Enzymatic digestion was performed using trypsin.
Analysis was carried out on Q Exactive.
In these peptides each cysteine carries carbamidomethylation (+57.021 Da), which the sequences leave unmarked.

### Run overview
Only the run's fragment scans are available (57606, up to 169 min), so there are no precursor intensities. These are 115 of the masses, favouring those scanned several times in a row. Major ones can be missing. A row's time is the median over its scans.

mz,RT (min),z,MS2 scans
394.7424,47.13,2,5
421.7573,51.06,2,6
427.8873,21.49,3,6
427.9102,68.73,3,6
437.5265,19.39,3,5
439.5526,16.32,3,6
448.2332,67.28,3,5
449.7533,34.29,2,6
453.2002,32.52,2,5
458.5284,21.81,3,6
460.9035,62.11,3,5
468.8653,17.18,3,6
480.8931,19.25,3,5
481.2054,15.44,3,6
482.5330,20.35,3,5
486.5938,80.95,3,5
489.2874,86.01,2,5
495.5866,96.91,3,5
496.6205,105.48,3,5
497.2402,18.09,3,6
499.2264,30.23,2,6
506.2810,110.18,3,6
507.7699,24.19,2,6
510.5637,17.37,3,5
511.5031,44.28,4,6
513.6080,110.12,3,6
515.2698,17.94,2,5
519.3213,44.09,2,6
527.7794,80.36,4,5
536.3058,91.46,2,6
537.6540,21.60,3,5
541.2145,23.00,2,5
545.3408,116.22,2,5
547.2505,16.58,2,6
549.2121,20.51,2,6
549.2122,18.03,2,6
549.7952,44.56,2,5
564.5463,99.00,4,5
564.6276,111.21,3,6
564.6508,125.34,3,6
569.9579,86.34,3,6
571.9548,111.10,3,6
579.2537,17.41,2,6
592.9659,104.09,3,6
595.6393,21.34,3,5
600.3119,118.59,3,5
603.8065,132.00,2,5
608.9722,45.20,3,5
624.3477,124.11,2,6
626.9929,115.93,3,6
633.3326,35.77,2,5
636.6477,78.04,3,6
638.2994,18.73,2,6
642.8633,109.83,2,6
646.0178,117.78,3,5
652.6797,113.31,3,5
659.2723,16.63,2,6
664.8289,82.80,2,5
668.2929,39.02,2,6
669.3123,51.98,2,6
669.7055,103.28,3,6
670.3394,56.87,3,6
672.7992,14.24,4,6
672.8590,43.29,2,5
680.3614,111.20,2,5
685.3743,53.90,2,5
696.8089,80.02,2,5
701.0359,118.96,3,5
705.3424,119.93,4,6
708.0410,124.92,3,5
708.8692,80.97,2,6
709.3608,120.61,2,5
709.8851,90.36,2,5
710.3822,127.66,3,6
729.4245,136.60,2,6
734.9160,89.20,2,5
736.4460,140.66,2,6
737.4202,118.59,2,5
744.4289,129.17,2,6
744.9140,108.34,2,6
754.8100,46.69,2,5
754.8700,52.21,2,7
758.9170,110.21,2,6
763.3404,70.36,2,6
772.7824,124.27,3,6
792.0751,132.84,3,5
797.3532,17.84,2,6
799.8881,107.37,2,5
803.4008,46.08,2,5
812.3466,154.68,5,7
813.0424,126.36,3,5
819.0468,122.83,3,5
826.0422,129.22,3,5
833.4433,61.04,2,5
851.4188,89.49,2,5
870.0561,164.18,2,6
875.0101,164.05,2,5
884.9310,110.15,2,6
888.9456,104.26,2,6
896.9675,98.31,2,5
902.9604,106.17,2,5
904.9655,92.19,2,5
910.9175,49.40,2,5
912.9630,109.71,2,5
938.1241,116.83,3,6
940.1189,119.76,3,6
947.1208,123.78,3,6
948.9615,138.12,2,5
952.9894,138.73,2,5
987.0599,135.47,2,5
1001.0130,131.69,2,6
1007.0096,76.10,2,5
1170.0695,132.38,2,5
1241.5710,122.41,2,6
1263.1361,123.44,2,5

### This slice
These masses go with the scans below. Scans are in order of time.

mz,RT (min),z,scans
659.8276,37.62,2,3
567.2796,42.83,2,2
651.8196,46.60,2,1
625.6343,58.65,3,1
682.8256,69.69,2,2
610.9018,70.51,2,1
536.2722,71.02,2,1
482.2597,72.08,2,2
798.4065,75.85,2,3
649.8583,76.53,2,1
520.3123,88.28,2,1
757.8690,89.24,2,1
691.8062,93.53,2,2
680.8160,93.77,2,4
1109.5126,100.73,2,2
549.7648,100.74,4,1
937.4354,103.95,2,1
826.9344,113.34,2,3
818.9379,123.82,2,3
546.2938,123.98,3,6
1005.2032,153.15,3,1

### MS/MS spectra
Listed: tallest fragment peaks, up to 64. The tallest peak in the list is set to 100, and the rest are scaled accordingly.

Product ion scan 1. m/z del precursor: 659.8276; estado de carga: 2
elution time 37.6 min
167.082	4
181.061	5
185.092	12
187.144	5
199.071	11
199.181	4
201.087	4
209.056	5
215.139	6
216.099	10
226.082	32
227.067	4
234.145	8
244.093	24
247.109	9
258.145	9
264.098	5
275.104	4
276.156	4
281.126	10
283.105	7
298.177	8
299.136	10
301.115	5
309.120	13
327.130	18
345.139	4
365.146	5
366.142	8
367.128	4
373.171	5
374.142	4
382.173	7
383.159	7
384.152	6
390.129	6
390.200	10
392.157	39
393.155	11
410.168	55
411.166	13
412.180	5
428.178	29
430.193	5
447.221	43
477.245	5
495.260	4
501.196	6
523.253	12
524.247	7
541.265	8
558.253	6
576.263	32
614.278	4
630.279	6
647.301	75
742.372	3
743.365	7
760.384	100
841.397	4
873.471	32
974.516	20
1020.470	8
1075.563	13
Matched peaks: y2 +EK = 276.156, y3 +N = 390.200, y4 +G = 447.221, y5 +E = 576.263, y6 +A = 647.301, y7 +I = 760.384, y8 +I = 873.471, y9 +T = 974.516, y10 +T = 1075.563, b2 +EN = 244.093, b3 +T = 345.139, y2-H2O = 258.145, y3-NH3 = 373.171, y4-NH3 = 430.193, y5-H2O = 558.253, y6-NH3 = 630.279, y7-H2O = 742.372, y7-NH3 = 743.365, b2-H2O = 226.082, b2-NH3 = 227.067, b3-H2O = 327.130, b4-H2O = 428.178, b5-H2O = 541.265, a2 = 216.099, internal TI-CO = 187.144, internal AE = 201.087, internal TI = 215.139, internal EGN-H2O = 283.105, internal EGN = 301.115
Interpretation: ENTTIIAEGNEK (confident)

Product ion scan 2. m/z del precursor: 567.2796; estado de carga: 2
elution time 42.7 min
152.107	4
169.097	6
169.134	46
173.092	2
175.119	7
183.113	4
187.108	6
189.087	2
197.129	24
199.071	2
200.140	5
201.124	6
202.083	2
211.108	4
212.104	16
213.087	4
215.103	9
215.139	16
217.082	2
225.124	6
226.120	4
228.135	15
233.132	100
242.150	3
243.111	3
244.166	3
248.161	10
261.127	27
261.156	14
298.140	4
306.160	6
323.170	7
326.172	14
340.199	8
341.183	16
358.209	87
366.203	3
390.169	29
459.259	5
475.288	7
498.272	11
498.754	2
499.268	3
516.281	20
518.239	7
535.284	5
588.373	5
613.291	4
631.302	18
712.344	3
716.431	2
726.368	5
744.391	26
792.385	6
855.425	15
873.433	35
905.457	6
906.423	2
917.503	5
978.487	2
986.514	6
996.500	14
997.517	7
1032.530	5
Matched peaks: nothing assigned
Interpretation: no confident match

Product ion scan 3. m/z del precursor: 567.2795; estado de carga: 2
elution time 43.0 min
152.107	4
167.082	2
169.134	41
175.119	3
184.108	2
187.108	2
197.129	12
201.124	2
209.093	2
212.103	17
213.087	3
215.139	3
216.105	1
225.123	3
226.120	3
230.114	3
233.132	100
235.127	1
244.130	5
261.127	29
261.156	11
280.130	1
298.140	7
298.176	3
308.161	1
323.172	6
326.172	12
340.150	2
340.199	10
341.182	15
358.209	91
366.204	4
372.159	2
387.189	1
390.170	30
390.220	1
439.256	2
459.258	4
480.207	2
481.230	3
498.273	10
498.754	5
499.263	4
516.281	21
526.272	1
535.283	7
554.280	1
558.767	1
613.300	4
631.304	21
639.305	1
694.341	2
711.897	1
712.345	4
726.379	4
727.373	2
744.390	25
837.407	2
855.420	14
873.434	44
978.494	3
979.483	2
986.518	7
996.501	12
Matched peaks: nothing assigned
Interpretation: unknown

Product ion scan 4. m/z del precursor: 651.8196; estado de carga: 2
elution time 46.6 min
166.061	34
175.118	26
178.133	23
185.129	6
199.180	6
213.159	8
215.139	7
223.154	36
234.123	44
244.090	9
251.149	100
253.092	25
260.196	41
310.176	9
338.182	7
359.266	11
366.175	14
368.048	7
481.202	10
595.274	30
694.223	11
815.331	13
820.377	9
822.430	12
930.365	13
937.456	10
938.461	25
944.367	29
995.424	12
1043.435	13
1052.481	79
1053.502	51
Matched peaks: y1 +R = 175.118, y2 +Y = 338.182, y6 = 822.430, y7 +D = 937.456, y8 +D = 1052.481, y9++ +H = 595.274, b2 +LH = 251.149, b3 +D = 366.175, b4 +D = 481.202, a2 = 223.154, internal HD = 253.092
Interpretation: LHDDAWINYR (probable)

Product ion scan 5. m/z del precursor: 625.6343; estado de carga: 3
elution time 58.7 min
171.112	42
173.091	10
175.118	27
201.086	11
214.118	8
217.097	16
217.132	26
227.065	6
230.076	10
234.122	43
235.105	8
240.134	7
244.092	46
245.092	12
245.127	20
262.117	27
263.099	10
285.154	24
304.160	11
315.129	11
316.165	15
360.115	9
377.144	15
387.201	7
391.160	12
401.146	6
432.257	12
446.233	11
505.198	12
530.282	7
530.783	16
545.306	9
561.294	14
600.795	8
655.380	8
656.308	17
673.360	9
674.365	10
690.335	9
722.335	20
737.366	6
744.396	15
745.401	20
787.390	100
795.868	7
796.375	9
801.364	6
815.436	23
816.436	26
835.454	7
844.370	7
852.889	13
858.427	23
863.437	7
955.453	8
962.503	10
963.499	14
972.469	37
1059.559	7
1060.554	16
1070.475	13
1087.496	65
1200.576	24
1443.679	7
Matched peaks: y1 +R = 175.118, y2 +E = 304.160, b9 = 1087.496, b10 +I = 1200.576, b12 +QD = 1443.679, b9-NH3 = 1070.475
Interpretation: TENDLLNWTIQDQER (unlikely)

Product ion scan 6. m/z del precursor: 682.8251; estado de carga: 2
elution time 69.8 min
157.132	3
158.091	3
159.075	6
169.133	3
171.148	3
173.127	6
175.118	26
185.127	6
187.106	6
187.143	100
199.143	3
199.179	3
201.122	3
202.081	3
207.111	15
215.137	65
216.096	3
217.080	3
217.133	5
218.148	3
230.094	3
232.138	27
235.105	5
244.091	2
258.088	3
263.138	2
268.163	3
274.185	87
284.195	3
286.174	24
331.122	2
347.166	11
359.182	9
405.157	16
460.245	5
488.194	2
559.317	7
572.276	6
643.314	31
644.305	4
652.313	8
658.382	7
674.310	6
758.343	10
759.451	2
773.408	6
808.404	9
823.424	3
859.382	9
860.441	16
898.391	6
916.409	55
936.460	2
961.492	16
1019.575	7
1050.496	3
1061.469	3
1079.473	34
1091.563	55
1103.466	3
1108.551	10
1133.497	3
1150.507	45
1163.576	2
Matched peaks: y1 +R = 175.118, y4 +SFY = 572.276, y5 +A = 643.314, y6 +D = 758.343, y7 +T = 859.382, y8 +G = 916.409, y9 +Y = 1079.473, y10 +A = 1150.507, b2 +TL = 215.137, b3 +A = 286.174, y1-NH3 = 158.091, y8-H2O = 898.391, y9-H2O = 1061.469, b3-H2O = 268.163, a2 = 187.143, precursor-NH3++ = 674.310, internal LA-CO = 157.132, internal GT = 159.075, internal LA = 185.127, internal AY-CO = 207.111, internal TD = 217.080, internal AY = 235.105
Interpretation: TLAYGTDASFYR (confident)

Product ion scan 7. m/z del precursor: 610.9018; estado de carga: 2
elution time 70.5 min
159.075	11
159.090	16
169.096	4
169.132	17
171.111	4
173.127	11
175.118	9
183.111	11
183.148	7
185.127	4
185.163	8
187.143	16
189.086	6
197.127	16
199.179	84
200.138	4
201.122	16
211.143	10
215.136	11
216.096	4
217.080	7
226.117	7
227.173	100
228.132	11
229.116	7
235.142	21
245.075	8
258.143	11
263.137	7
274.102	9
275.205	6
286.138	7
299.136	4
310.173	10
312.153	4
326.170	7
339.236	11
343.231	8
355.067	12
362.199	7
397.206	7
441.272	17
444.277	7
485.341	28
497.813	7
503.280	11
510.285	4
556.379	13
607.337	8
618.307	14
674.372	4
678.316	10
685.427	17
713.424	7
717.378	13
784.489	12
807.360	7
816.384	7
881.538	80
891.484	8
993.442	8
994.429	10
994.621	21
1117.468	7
Matched peaks: y2 +KK = 275.205, y4 +PI = 485.341, y5 +A = 556.379, y7 +VE = 784.489, y8 +P = 881.538, y8++ = 441.272, y9 +L = 994.621, y9++ = 497.813, b2 +II = 227.173, a2 = 199.179, internal AP = 169.096, internal PV-CO = 169.132, internal LP-CO = 183.148, internal PV = 197.127, internal VE-CO = 201.122, internal LP = 211.143, internal VE = 229.116, internal PVE = 326.170, internal PIK = 339.236, internal PVEA = 397.206, internal PVEAPI = 607.337
Interpretation: IILPVEAPIKK (confident)

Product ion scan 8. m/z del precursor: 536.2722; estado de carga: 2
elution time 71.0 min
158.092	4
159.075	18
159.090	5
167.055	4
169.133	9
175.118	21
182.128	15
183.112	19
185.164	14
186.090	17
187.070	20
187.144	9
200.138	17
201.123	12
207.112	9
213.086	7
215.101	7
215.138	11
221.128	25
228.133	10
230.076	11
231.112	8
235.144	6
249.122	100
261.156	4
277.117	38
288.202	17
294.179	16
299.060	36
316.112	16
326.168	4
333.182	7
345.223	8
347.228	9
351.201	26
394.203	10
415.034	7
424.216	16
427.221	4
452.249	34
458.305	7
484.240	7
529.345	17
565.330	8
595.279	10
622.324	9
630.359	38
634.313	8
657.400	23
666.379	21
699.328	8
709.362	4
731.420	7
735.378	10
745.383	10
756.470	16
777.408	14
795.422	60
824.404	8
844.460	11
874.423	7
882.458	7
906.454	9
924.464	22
Matched peaks: y2 +FK = 294.179, y3 +G = 351.201, y4 +T = 452.249, y5 +L = 565.330, y6 +T = 666.379, y7 +E = 795.422, y8 +E = 924.464, b2 +FE = 277.117, y7-H2O = 777.408, y8-H2O = 906.454, a2 = 249.122
Interpretation: FEETLTGFK (confident)
Probable second peptide in the scan: DAEVQAILGR, 2+, precursor 536.29. Ions: y1 = 175.118, b2 = 187.070, b3 = 316.112, y3 = 345.223, y4 = 458.305, y5 = 529.345, y6 = 657.400, y7 = 756.470

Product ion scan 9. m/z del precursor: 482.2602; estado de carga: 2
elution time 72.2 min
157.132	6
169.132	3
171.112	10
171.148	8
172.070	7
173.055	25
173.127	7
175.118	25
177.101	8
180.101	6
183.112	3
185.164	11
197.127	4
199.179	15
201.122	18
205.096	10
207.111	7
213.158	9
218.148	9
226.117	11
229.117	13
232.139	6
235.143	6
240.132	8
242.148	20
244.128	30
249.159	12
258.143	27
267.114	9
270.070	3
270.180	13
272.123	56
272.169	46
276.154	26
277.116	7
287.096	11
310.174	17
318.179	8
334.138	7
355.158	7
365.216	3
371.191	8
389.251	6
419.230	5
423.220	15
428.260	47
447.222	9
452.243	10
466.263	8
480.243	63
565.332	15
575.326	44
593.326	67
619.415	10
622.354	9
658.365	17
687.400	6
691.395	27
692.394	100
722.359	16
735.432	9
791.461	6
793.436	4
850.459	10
Matched peaks: y2 +EK = 276.154, y3 +F = 423.220, y4 +G = 480.243, y5 +L = 593.326, y6 +V = 692.394, y7 +V = 791.461, b2 +DG = 173.055, b3 +V = 272.123, b4 +V = 371.191, y2-H2O = 258.143, b5-H2O = 466.263, a3 = 244.128, internal LG = 171.112, internal GF-CO = 177.101, internal VL-CO = 185.164, internal GF = 205.096, internal VL = 213.158, internal VLG = 270.180, internal FE = 277.116, internal LGF = 318.179, internal GFE = 334.138, internal LGFE = 447.222
Interpretation: DGVVLGFEK (probable)

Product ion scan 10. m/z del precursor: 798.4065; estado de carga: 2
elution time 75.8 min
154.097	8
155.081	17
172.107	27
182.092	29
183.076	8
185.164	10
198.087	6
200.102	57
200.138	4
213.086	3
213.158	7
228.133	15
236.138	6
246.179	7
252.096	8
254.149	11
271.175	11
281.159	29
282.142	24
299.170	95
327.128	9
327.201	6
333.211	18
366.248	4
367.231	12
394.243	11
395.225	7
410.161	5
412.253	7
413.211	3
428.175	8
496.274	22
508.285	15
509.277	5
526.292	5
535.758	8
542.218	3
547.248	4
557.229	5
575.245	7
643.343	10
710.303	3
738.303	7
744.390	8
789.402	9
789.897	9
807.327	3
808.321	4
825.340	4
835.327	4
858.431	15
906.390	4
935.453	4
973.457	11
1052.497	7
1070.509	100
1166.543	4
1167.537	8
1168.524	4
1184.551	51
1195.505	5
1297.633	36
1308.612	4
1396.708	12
Matched peaks: y2 +VK = 246.179, y3 +S = 333.211, y4 +Y = 496.274, y5 +F = 643.343, y6 +T = 744.390, y7 +N = 858.431, y8 +D = 973.457, y9 +P = 1070.509, y9++ = 535.758, y10 +N = 1184.551, y11 +I = 1297.633, y12 +V = 1396.708, b2 +QA = 200.102, b3 +V = 299.170, b4 +I = 412.253, b5 +N = 526.292, y9-H2O = 1052.497, y10-H2O = 1166.543, b2-H2O = 182.092, b2-NH3 = 183.076, b3-H2O = 281.159, b3-NH3 = 282.142, b4-H2O = 394.243, b4-NH3 = 395.225, b5-H2O = 508.285, b9-H2O = 935.453, a2 = 172.107, a3 = 271.175, precursor-H2O++ = 789.402, precursor-NH3++ = 789.897, internal VI-CO = 185.164, internal IN-CO = 200.138, internal PD = 213.086, internal VI = 213.158, internal IN = 228.133, internal NPD = 327.128, internal VIN = 327.201, internal PDNT = 428.175, internal PDNTF = 575.245, internal PDNTFY = 738.303
Interpretation: QAVINPDNTFYSVK (confident)

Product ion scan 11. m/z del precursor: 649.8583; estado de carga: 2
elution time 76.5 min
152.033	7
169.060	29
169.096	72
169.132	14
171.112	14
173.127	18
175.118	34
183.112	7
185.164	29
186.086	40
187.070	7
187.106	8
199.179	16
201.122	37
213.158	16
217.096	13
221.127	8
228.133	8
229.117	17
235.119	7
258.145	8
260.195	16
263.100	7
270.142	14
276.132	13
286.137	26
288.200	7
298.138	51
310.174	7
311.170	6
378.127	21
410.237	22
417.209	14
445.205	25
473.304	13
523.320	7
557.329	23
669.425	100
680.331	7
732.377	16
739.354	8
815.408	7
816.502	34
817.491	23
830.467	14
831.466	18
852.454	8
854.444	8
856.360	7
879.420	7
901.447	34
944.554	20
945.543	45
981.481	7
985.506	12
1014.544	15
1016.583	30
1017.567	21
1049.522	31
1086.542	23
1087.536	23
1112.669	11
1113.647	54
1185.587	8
Matched peaks: y2 +IK = 260.195, y5 +GGV = 473.304, y7 +PV = 669.425, y8 +F = 816.502, y9 +E = 945.543, y10 +A = 1016.583, y11 +P = 1113.647, y11++ = 557.329, b2 +GQ = 186.086, b2-NH3 = 169.060, internal PVGG = 311.170
Interpretation: GQPAEFPVGGVIK (probable)

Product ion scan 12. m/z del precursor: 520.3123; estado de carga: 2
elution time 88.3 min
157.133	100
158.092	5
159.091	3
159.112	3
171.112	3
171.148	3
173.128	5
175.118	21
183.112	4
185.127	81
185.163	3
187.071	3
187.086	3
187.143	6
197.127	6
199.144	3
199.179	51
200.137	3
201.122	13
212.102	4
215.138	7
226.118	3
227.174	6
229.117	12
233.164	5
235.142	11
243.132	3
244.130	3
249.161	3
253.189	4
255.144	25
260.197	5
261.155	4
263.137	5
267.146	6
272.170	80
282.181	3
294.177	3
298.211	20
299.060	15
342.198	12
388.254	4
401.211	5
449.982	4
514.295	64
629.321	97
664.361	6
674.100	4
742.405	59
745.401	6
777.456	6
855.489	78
Matched peaks: y1 +R = 175.118, y2 +P = 272.170, y3 +E = 401.211, y4 +L = 514.295, y5 +D = 629.321, y6 +L = 742.405, y7 +L = 855.489, b2 +AI = 185.127, b3 +L = 298.211, y1-NH3 = 158.092, y2-NH3 = 255.144, a2 = 157.133, internal IL-CO = 199.179, internal LD-CO = 201.122, internal LE-CO = 215.138, internal IL = 227.174, internal LD = 229.117, internal LE = 243.132, internal LLD = 342.198
Interpretation: AILLDLEPR (confident)

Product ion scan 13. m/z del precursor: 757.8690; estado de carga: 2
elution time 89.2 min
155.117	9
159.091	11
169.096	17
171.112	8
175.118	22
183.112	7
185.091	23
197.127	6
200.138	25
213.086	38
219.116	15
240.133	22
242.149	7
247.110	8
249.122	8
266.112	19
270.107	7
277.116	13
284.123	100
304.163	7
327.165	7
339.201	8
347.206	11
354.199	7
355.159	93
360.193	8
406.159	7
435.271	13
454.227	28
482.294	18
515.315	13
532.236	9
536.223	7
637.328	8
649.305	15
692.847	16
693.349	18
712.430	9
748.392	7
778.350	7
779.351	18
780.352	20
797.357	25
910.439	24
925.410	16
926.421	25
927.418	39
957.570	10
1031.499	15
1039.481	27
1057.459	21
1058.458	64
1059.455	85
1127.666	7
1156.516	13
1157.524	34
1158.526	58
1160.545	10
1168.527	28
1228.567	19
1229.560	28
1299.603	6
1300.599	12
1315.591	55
Matched peaks: y1 +R = 175.118, y3 +LF = 435.271, y5 +SD = 637.328, y6 +C = 797.357, y7 +L = 910.439, y8 +E = 1039.481, y9 +E = 1168.527, y10 +F = 1315.591, b2 +AK = 200.138, b3 +F = 347.206, y6-H2O = 779.351, b2-NH3 = 183.112, internal FEE = 406.159
Interpretation: AKFEELCSDLFR (confident)

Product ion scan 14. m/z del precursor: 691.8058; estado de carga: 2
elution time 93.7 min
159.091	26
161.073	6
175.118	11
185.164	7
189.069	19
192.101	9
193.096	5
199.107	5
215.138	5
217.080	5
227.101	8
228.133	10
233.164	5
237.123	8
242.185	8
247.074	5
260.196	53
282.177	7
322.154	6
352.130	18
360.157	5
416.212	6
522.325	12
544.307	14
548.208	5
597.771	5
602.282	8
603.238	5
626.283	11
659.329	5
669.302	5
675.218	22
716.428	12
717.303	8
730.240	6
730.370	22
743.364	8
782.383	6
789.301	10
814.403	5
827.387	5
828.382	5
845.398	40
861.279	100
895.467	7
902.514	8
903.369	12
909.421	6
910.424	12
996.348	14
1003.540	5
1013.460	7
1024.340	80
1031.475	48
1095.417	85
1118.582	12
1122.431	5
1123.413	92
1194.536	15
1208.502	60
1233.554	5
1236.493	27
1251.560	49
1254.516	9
Matched peaks: y2 +IK = 260.196, y4 +YV = 522.325, y7 +D(+21.98)AD = 845.398, y8 +W = 1031.475, y9 +Y = 1194.536, y9++ = 597.771, y10 +G = 1251.560, y10++ = 626.283, b2 +MG = 189.069, b3 +Y = 352.130, b5 +WD(+21.98) = 675.218, b7 +AD = 861.279, b8 +Y = 1024.340, b9 +V = 1123.413, b10 +I = 1236.493, y2-H2O = 242.185, y7-H2O = 827.387, y8-H2O = 1013.460, y10-H2O = 1233.554, a2 = 161.073, a8 = 996.348, a9 = 1095.417, a10 = 1208.502, W immonium = 159.091
Interpretation: MGYWDADYVIK plus a sodium ion in place of a proton (+21.982 Da), site not determined (probable)

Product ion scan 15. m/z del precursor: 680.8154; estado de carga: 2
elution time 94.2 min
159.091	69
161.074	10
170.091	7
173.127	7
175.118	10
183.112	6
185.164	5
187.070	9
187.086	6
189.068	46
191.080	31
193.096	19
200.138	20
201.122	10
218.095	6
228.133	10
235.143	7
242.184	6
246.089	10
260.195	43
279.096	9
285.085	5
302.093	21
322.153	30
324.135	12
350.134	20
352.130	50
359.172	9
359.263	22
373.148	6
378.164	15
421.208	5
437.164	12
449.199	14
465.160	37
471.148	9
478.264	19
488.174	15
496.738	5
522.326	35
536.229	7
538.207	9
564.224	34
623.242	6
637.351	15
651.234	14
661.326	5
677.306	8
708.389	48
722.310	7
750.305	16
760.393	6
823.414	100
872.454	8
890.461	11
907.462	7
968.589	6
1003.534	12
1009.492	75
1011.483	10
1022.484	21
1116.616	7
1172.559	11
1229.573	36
Relative to scan 14, this peptide measures about 21.98 Da lighter. Recurring here: scan 14's b2, b3, y2 and y4. Moved by the same mass: scan 14's y7 to 823.414, y8 to 1009.492, y9 to 1172.559, y10 to 1229.573.
Matched peaks: y2 +IK = 260.195, y3 +V = 359.263, y4 +Y = 522.326, y5 +D = 637.351, y6 +A = 708.389, y7 +D = 823.414, y8 +W = 1009.492, y9 +Y = 1172.559, y10 +G = 1229.573, b2 +MG = 189.068, b3 +Y = 352.130, b4 +W = 538.207, y2-H2O = 242.184, y8-NH3++ = 496.738, a2 = 161.074, a3 = 324.135, internal DA = 187.070, internal DY = 279.096, internal ADY = 350.134, internal WDA = 373.148, internal DYV = 378.164, internal ADYV = 449.199, internal DADY = 465.160, internal WDAD = 488.174, W immonium = 159.091
Interpretation: MGYWDADYVIK (confident)

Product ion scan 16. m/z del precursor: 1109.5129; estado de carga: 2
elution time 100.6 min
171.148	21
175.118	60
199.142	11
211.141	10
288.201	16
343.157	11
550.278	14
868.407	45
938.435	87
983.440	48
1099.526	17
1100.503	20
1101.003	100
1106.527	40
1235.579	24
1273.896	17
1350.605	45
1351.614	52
Matched peaks: y1 +R = 175.118, y4 +PFM = 550.278, y9 = 1106.527, y10 +E = 1235.579, y11 +D = 1350.605, y15++ = 938.435, b4 = 343.157, b8 = 868.407, b9 +D = 983.440, precursor-H2O++ = 1100.503, precursor-NH3++ = 1101.003, y11 13C = 1351.614
Interpretation: GGLDFLKDDENINSQPFMR, carrying a sodium ion in place of a proton (+21.982 Da) at an undetermined site (possible)

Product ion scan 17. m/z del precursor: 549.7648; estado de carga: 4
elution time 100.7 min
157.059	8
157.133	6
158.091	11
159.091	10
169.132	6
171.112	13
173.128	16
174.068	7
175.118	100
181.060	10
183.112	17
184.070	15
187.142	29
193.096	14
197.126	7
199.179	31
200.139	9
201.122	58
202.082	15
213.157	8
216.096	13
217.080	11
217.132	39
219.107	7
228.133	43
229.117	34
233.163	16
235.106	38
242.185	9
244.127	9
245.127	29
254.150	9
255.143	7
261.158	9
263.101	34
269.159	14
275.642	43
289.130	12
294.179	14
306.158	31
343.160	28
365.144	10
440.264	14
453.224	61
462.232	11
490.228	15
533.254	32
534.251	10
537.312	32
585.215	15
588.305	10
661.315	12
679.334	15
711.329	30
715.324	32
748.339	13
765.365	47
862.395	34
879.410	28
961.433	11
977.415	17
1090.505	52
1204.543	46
Matched peaks: y1 +R = 175.118, y2 +M = 306.158, y3 +F = 453.224, y4++ +P = 275.642, y6 +SQ = 765.365, y7 +N = 879.410, b3 +GGL = 228.133, b4 +D = 343.160, b5 +F = 490.228, b10 = 1090.505, b11 +N = 1204.543, y1-NH3 = 158.091, y2-NH3 = 289.130, y4-NH3 = 533.254, y5-NH3 = 661.315, y6-NH3 = 748.339, a3 = 200.139, a5 = 462.232, internal GL = 171.112, internal NS-H2O = 184.070, internal LD-CO = 201.122, internal NS = 202.082, internal SQ = 216.096, internal PF-CO = 217.132, internal LD = 229.117, internal FL-CO = 233.163, internal DF-CO = 235.106, internal LK = 242.185, internal KD = 244.127, internal PF = 245.127, internal FL = 261.158, internal DF = 263.101
Interpretation: GGLDFLKDDENINSQPFMR (confident)

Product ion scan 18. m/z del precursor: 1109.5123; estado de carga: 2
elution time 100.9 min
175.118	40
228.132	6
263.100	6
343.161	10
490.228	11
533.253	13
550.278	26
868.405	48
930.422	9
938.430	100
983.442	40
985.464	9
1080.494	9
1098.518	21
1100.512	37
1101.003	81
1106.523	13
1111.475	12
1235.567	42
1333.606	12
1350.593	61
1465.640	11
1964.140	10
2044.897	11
Matched peaks: y1 +R = 175.118, y4 +PFM = 550.278, y9 = 1106.523, y10 +E = 1235.567, y11 +D = 1350.593, y15++ = 938.430, b3 +GGL = 228.132, b4 +D = 343.161, b5 +F = 490.228, b8 +LKD(+21.98) = 868.405, b9 +D = 983.442, y4-NH3 = 533.253, y11-NH3 = 1333.606, precursor-H2O++ = 1100.512, precursor-NH3++ = 1101.003, internal DF = 263.100
Interpretation: GGLDFLKDDENINSQPFMR with a sodium ion in place of a proton (+21.982 Da) (unlocalised) (possible)

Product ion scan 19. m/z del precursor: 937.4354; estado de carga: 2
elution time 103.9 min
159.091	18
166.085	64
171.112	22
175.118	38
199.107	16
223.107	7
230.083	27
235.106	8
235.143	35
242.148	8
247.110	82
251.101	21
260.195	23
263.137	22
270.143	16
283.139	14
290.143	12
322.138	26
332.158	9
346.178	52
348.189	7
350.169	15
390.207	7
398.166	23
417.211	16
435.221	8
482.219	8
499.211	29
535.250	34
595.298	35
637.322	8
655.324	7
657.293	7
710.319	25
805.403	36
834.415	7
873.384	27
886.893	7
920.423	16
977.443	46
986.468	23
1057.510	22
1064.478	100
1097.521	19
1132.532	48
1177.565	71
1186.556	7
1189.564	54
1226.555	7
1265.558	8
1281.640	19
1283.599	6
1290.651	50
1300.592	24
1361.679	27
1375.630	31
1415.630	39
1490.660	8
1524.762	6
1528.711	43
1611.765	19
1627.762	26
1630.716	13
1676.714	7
Matched peaks: y1 +R = 175.118, y3 +CF = 482.219, y4 +I = 595.298, y5 +D = 710.319, y6 +Y = 873.384, y7 +L = 986.468, y8 +A = 1057.510, y9 +E = 1186.556, y10 +N = 1300.592, y11 +D = 1415.630, y12 +L = 1528.711, y13 +V = 1627.762, b2 +VM(+15.99) = 247.110, b3 +V = 346.178, y13-H2O++ = 805.403, b12-NH3 = 1375.630, internal ALY = 348.189
Interpretation: VM(+15.99)VLDNEALYDICFR (probable)

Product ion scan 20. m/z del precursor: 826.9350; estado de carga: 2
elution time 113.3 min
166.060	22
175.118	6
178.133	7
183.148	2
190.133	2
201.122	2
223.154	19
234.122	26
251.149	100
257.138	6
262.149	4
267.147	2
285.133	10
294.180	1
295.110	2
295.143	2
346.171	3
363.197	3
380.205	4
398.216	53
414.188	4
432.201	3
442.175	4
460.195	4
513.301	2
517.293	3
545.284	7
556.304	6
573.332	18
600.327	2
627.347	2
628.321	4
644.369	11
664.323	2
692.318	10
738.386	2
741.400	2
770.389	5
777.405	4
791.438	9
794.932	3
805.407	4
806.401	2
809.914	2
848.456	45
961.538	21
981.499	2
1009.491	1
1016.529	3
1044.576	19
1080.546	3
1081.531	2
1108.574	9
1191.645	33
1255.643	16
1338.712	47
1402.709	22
Matched peaks: y1 +R = 175.118, y2 +S = 262.149, y3 +T = 363.197, y5 +PL = 573.332, y6 +A = 644.369, y7 +F = 791.438, y8 +G = 848.456, y9 +L = 961.538, y10 +M(+15.99) = 1108.574, y11 +F = 1255.643, y11++ = 628.321, y12 +F = 1402.709, y13++ +H = 770.389, b2 +LH = 251.149, b3 +F = 398.216, b4 +F = 545.284, b5 +M(+15.99) = 692.318, b6 +L = 805.407, b8 +GF = 1009.491, y3-NH3 = 346.171, y5-NH3 = 556.304, y6-NH3 = 627.347, y10-CH4SO = 1044.576, y11-CH4SO = 1191.645, y12-CH4SO = 1338.712, y13-CH4SO++ = 738.386, b3-H2O = 380.205, b6-CH4SO = 741.400, b9-CH4SO = 1016.529, a2 = 223.154, a5 = 664.323, a6 = 777.405, a8 = 981.499, precursor-CH4SO++ = 794.932, internal HF-CO = 257.138, internal FF-CO = 267.147, internal HF = 285.133, internal FM(+15.99) = 295.110, internal FF = 295.143, internal HFF = 432.201, internal FFM(+15.99) = 442.175
Interpretation: LHFFM(+15.99)LGFAPLTSR (confident)

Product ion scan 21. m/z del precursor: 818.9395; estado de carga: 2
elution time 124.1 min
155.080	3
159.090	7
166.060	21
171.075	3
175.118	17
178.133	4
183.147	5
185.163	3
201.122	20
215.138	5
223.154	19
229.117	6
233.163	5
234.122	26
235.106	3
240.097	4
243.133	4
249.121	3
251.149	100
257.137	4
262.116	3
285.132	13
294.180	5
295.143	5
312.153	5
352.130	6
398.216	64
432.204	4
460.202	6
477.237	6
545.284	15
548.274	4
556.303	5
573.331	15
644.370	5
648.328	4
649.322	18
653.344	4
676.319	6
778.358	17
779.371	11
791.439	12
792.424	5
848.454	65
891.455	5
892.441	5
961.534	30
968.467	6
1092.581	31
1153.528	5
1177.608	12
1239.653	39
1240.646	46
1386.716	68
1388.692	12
Against scan 20, the neutral mass is about 15.99 Da lighter. Recurring here: that scan's b3, b4, y1, y5, y6, y7, y8 and y9. Moved by the same mass: scan 20's b5 to 676.319, y10 to 1092.581, y11 to 1239.653, y12 to 1386.716.
Matched peaks: y1 +R = 175.118, y5 = 573.331, y6 +A = 644.370, y7 +F = 791.439, y8 +G = 848.454, y9 +L = 961.534, y10 +M = 1092.581, y11 +F = 1239.653, y12 +F = 1386.716, b2 +LH = 251.149, b3 +F = 398.216, b4 +F = 545.284, b5 +M = 676.319, y5-NH3 = 556.303, a2 = 223.154, a5 = 648.328, internal LT = 215.138, internal HF-CO = 257.137, internal HF = 285.132, internal FF = 295.143, y11 13C = 1240.646
Interpretation: LHFFMLGFAPLTSR (confident)

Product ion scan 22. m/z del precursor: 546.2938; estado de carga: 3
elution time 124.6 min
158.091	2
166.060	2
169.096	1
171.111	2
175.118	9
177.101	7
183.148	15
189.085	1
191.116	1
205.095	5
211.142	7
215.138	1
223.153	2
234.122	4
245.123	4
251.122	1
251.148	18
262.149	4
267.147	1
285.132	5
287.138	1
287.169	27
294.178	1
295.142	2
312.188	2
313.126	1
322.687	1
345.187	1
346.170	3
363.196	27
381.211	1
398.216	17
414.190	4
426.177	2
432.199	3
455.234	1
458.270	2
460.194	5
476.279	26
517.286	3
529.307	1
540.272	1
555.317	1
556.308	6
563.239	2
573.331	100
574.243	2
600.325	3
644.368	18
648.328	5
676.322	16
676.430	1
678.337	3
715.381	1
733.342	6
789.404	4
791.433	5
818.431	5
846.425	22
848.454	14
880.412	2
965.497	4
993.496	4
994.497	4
Same neutral mass as scan 21, in a different charge state. The peaks in common include that scan's b2, b3, b5, y1, y5, y6, y7 and y8.
Matched peaks: y1 +R = 175.118, y2 +S = 262.149, y3 +T = 363.196, y4 +L = 476.279, y5 +P = 573.331, y5++ = 287.169, y6 +A = 644.368, y6++ = 322.687, y7 +F = 791.433, y8 +G = 848.454, b2 +LH = 251.148, b3 +F = 398.216, b5 +FM = 676.322, b6 +L = 789.404, b7 +G = 846.425, b8 +F = 993.496, y1-NH3 = 158.091, y2-NH3 = 245.123, y3-H2O = 345.187, y3-NH3 = 346.170, y4-H2O = 458.270, y5-H2O = 555.317, y5-NH3 = 556.308, a2 = 223.153, a5 = 648.328, a7 = 818.431, a8 = 965.497, internal AP = 169.096, internal LG = 171.111, internal GF-CO = 177.101, internal PL-CO = 183.148, internal TS = 189.085, internal GF = 205.095, internal PL = 211.142, internal LT = 215.138, internal FF-CO = 267.147, internal HF = 285.132, internal PLT-H2O = 294.178, internal FF = 295.142, internal PLT = 312.188, internal HFF = 432.199, internal HFFM = 563.239, b8 13C = 994.497
Interpretation: LHFFMLGFAPLTSR (confident)

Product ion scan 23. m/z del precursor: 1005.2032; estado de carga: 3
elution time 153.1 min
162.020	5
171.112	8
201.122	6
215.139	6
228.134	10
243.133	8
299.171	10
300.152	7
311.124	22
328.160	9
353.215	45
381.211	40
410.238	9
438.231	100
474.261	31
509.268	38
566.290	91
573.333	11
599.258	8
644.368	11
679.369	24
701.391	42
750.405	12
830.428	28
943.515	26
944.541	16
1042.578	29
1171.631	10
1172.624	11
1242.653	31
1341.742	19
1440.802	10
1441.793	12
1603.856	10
Matched peaks: nothing assigned
Interpretation: no peptide assigned

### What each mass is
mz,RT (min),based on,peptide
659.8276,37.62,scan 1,ENTTIIAEGNEK
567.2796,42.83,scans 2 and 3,unlabelled
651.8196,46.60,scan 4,LHDDAWINYR
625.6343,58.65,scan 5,TENDLLNWTIQDQER (only a guess)
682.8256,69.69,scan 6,TLAYGTDASFYR
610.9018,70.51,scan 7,IILPVEAPIKK
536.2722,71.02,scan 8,FEETLTGFK
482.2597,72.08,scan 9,DGVVLGFEK
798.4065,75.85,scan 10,QAVINPDNTFYSVK
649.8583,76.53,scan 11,GQPAEFPVGGVIK
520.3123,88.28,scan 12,AILLDLEPR
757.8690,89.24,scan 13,AKFEELCSDLFR
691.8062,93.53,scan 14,MGYWDADYVIK with a sodium ion in place of a proton (+21.982 Da); the site is not settled
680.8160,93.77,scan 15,MGYWDADYVIK
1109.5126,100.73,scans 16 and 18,"GGLDFLKDDENINSQPFMR, carrying a sodium ion in place of a proton (+21.982 Da) at an undetermined site (only a guess)"
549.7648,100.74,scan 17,GGLDFLKDDENINSQPFMR
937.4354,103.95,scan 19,VM(+15.99)VLDNEALYDICFR
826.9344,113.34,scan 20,LHFFM(+15.99)LGFAPLTSR
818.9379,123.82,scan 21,LHFFMLGFAPLTSR
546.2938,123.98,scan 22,LHFFMLGFAPLTSR
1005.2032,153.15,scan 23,unlabelled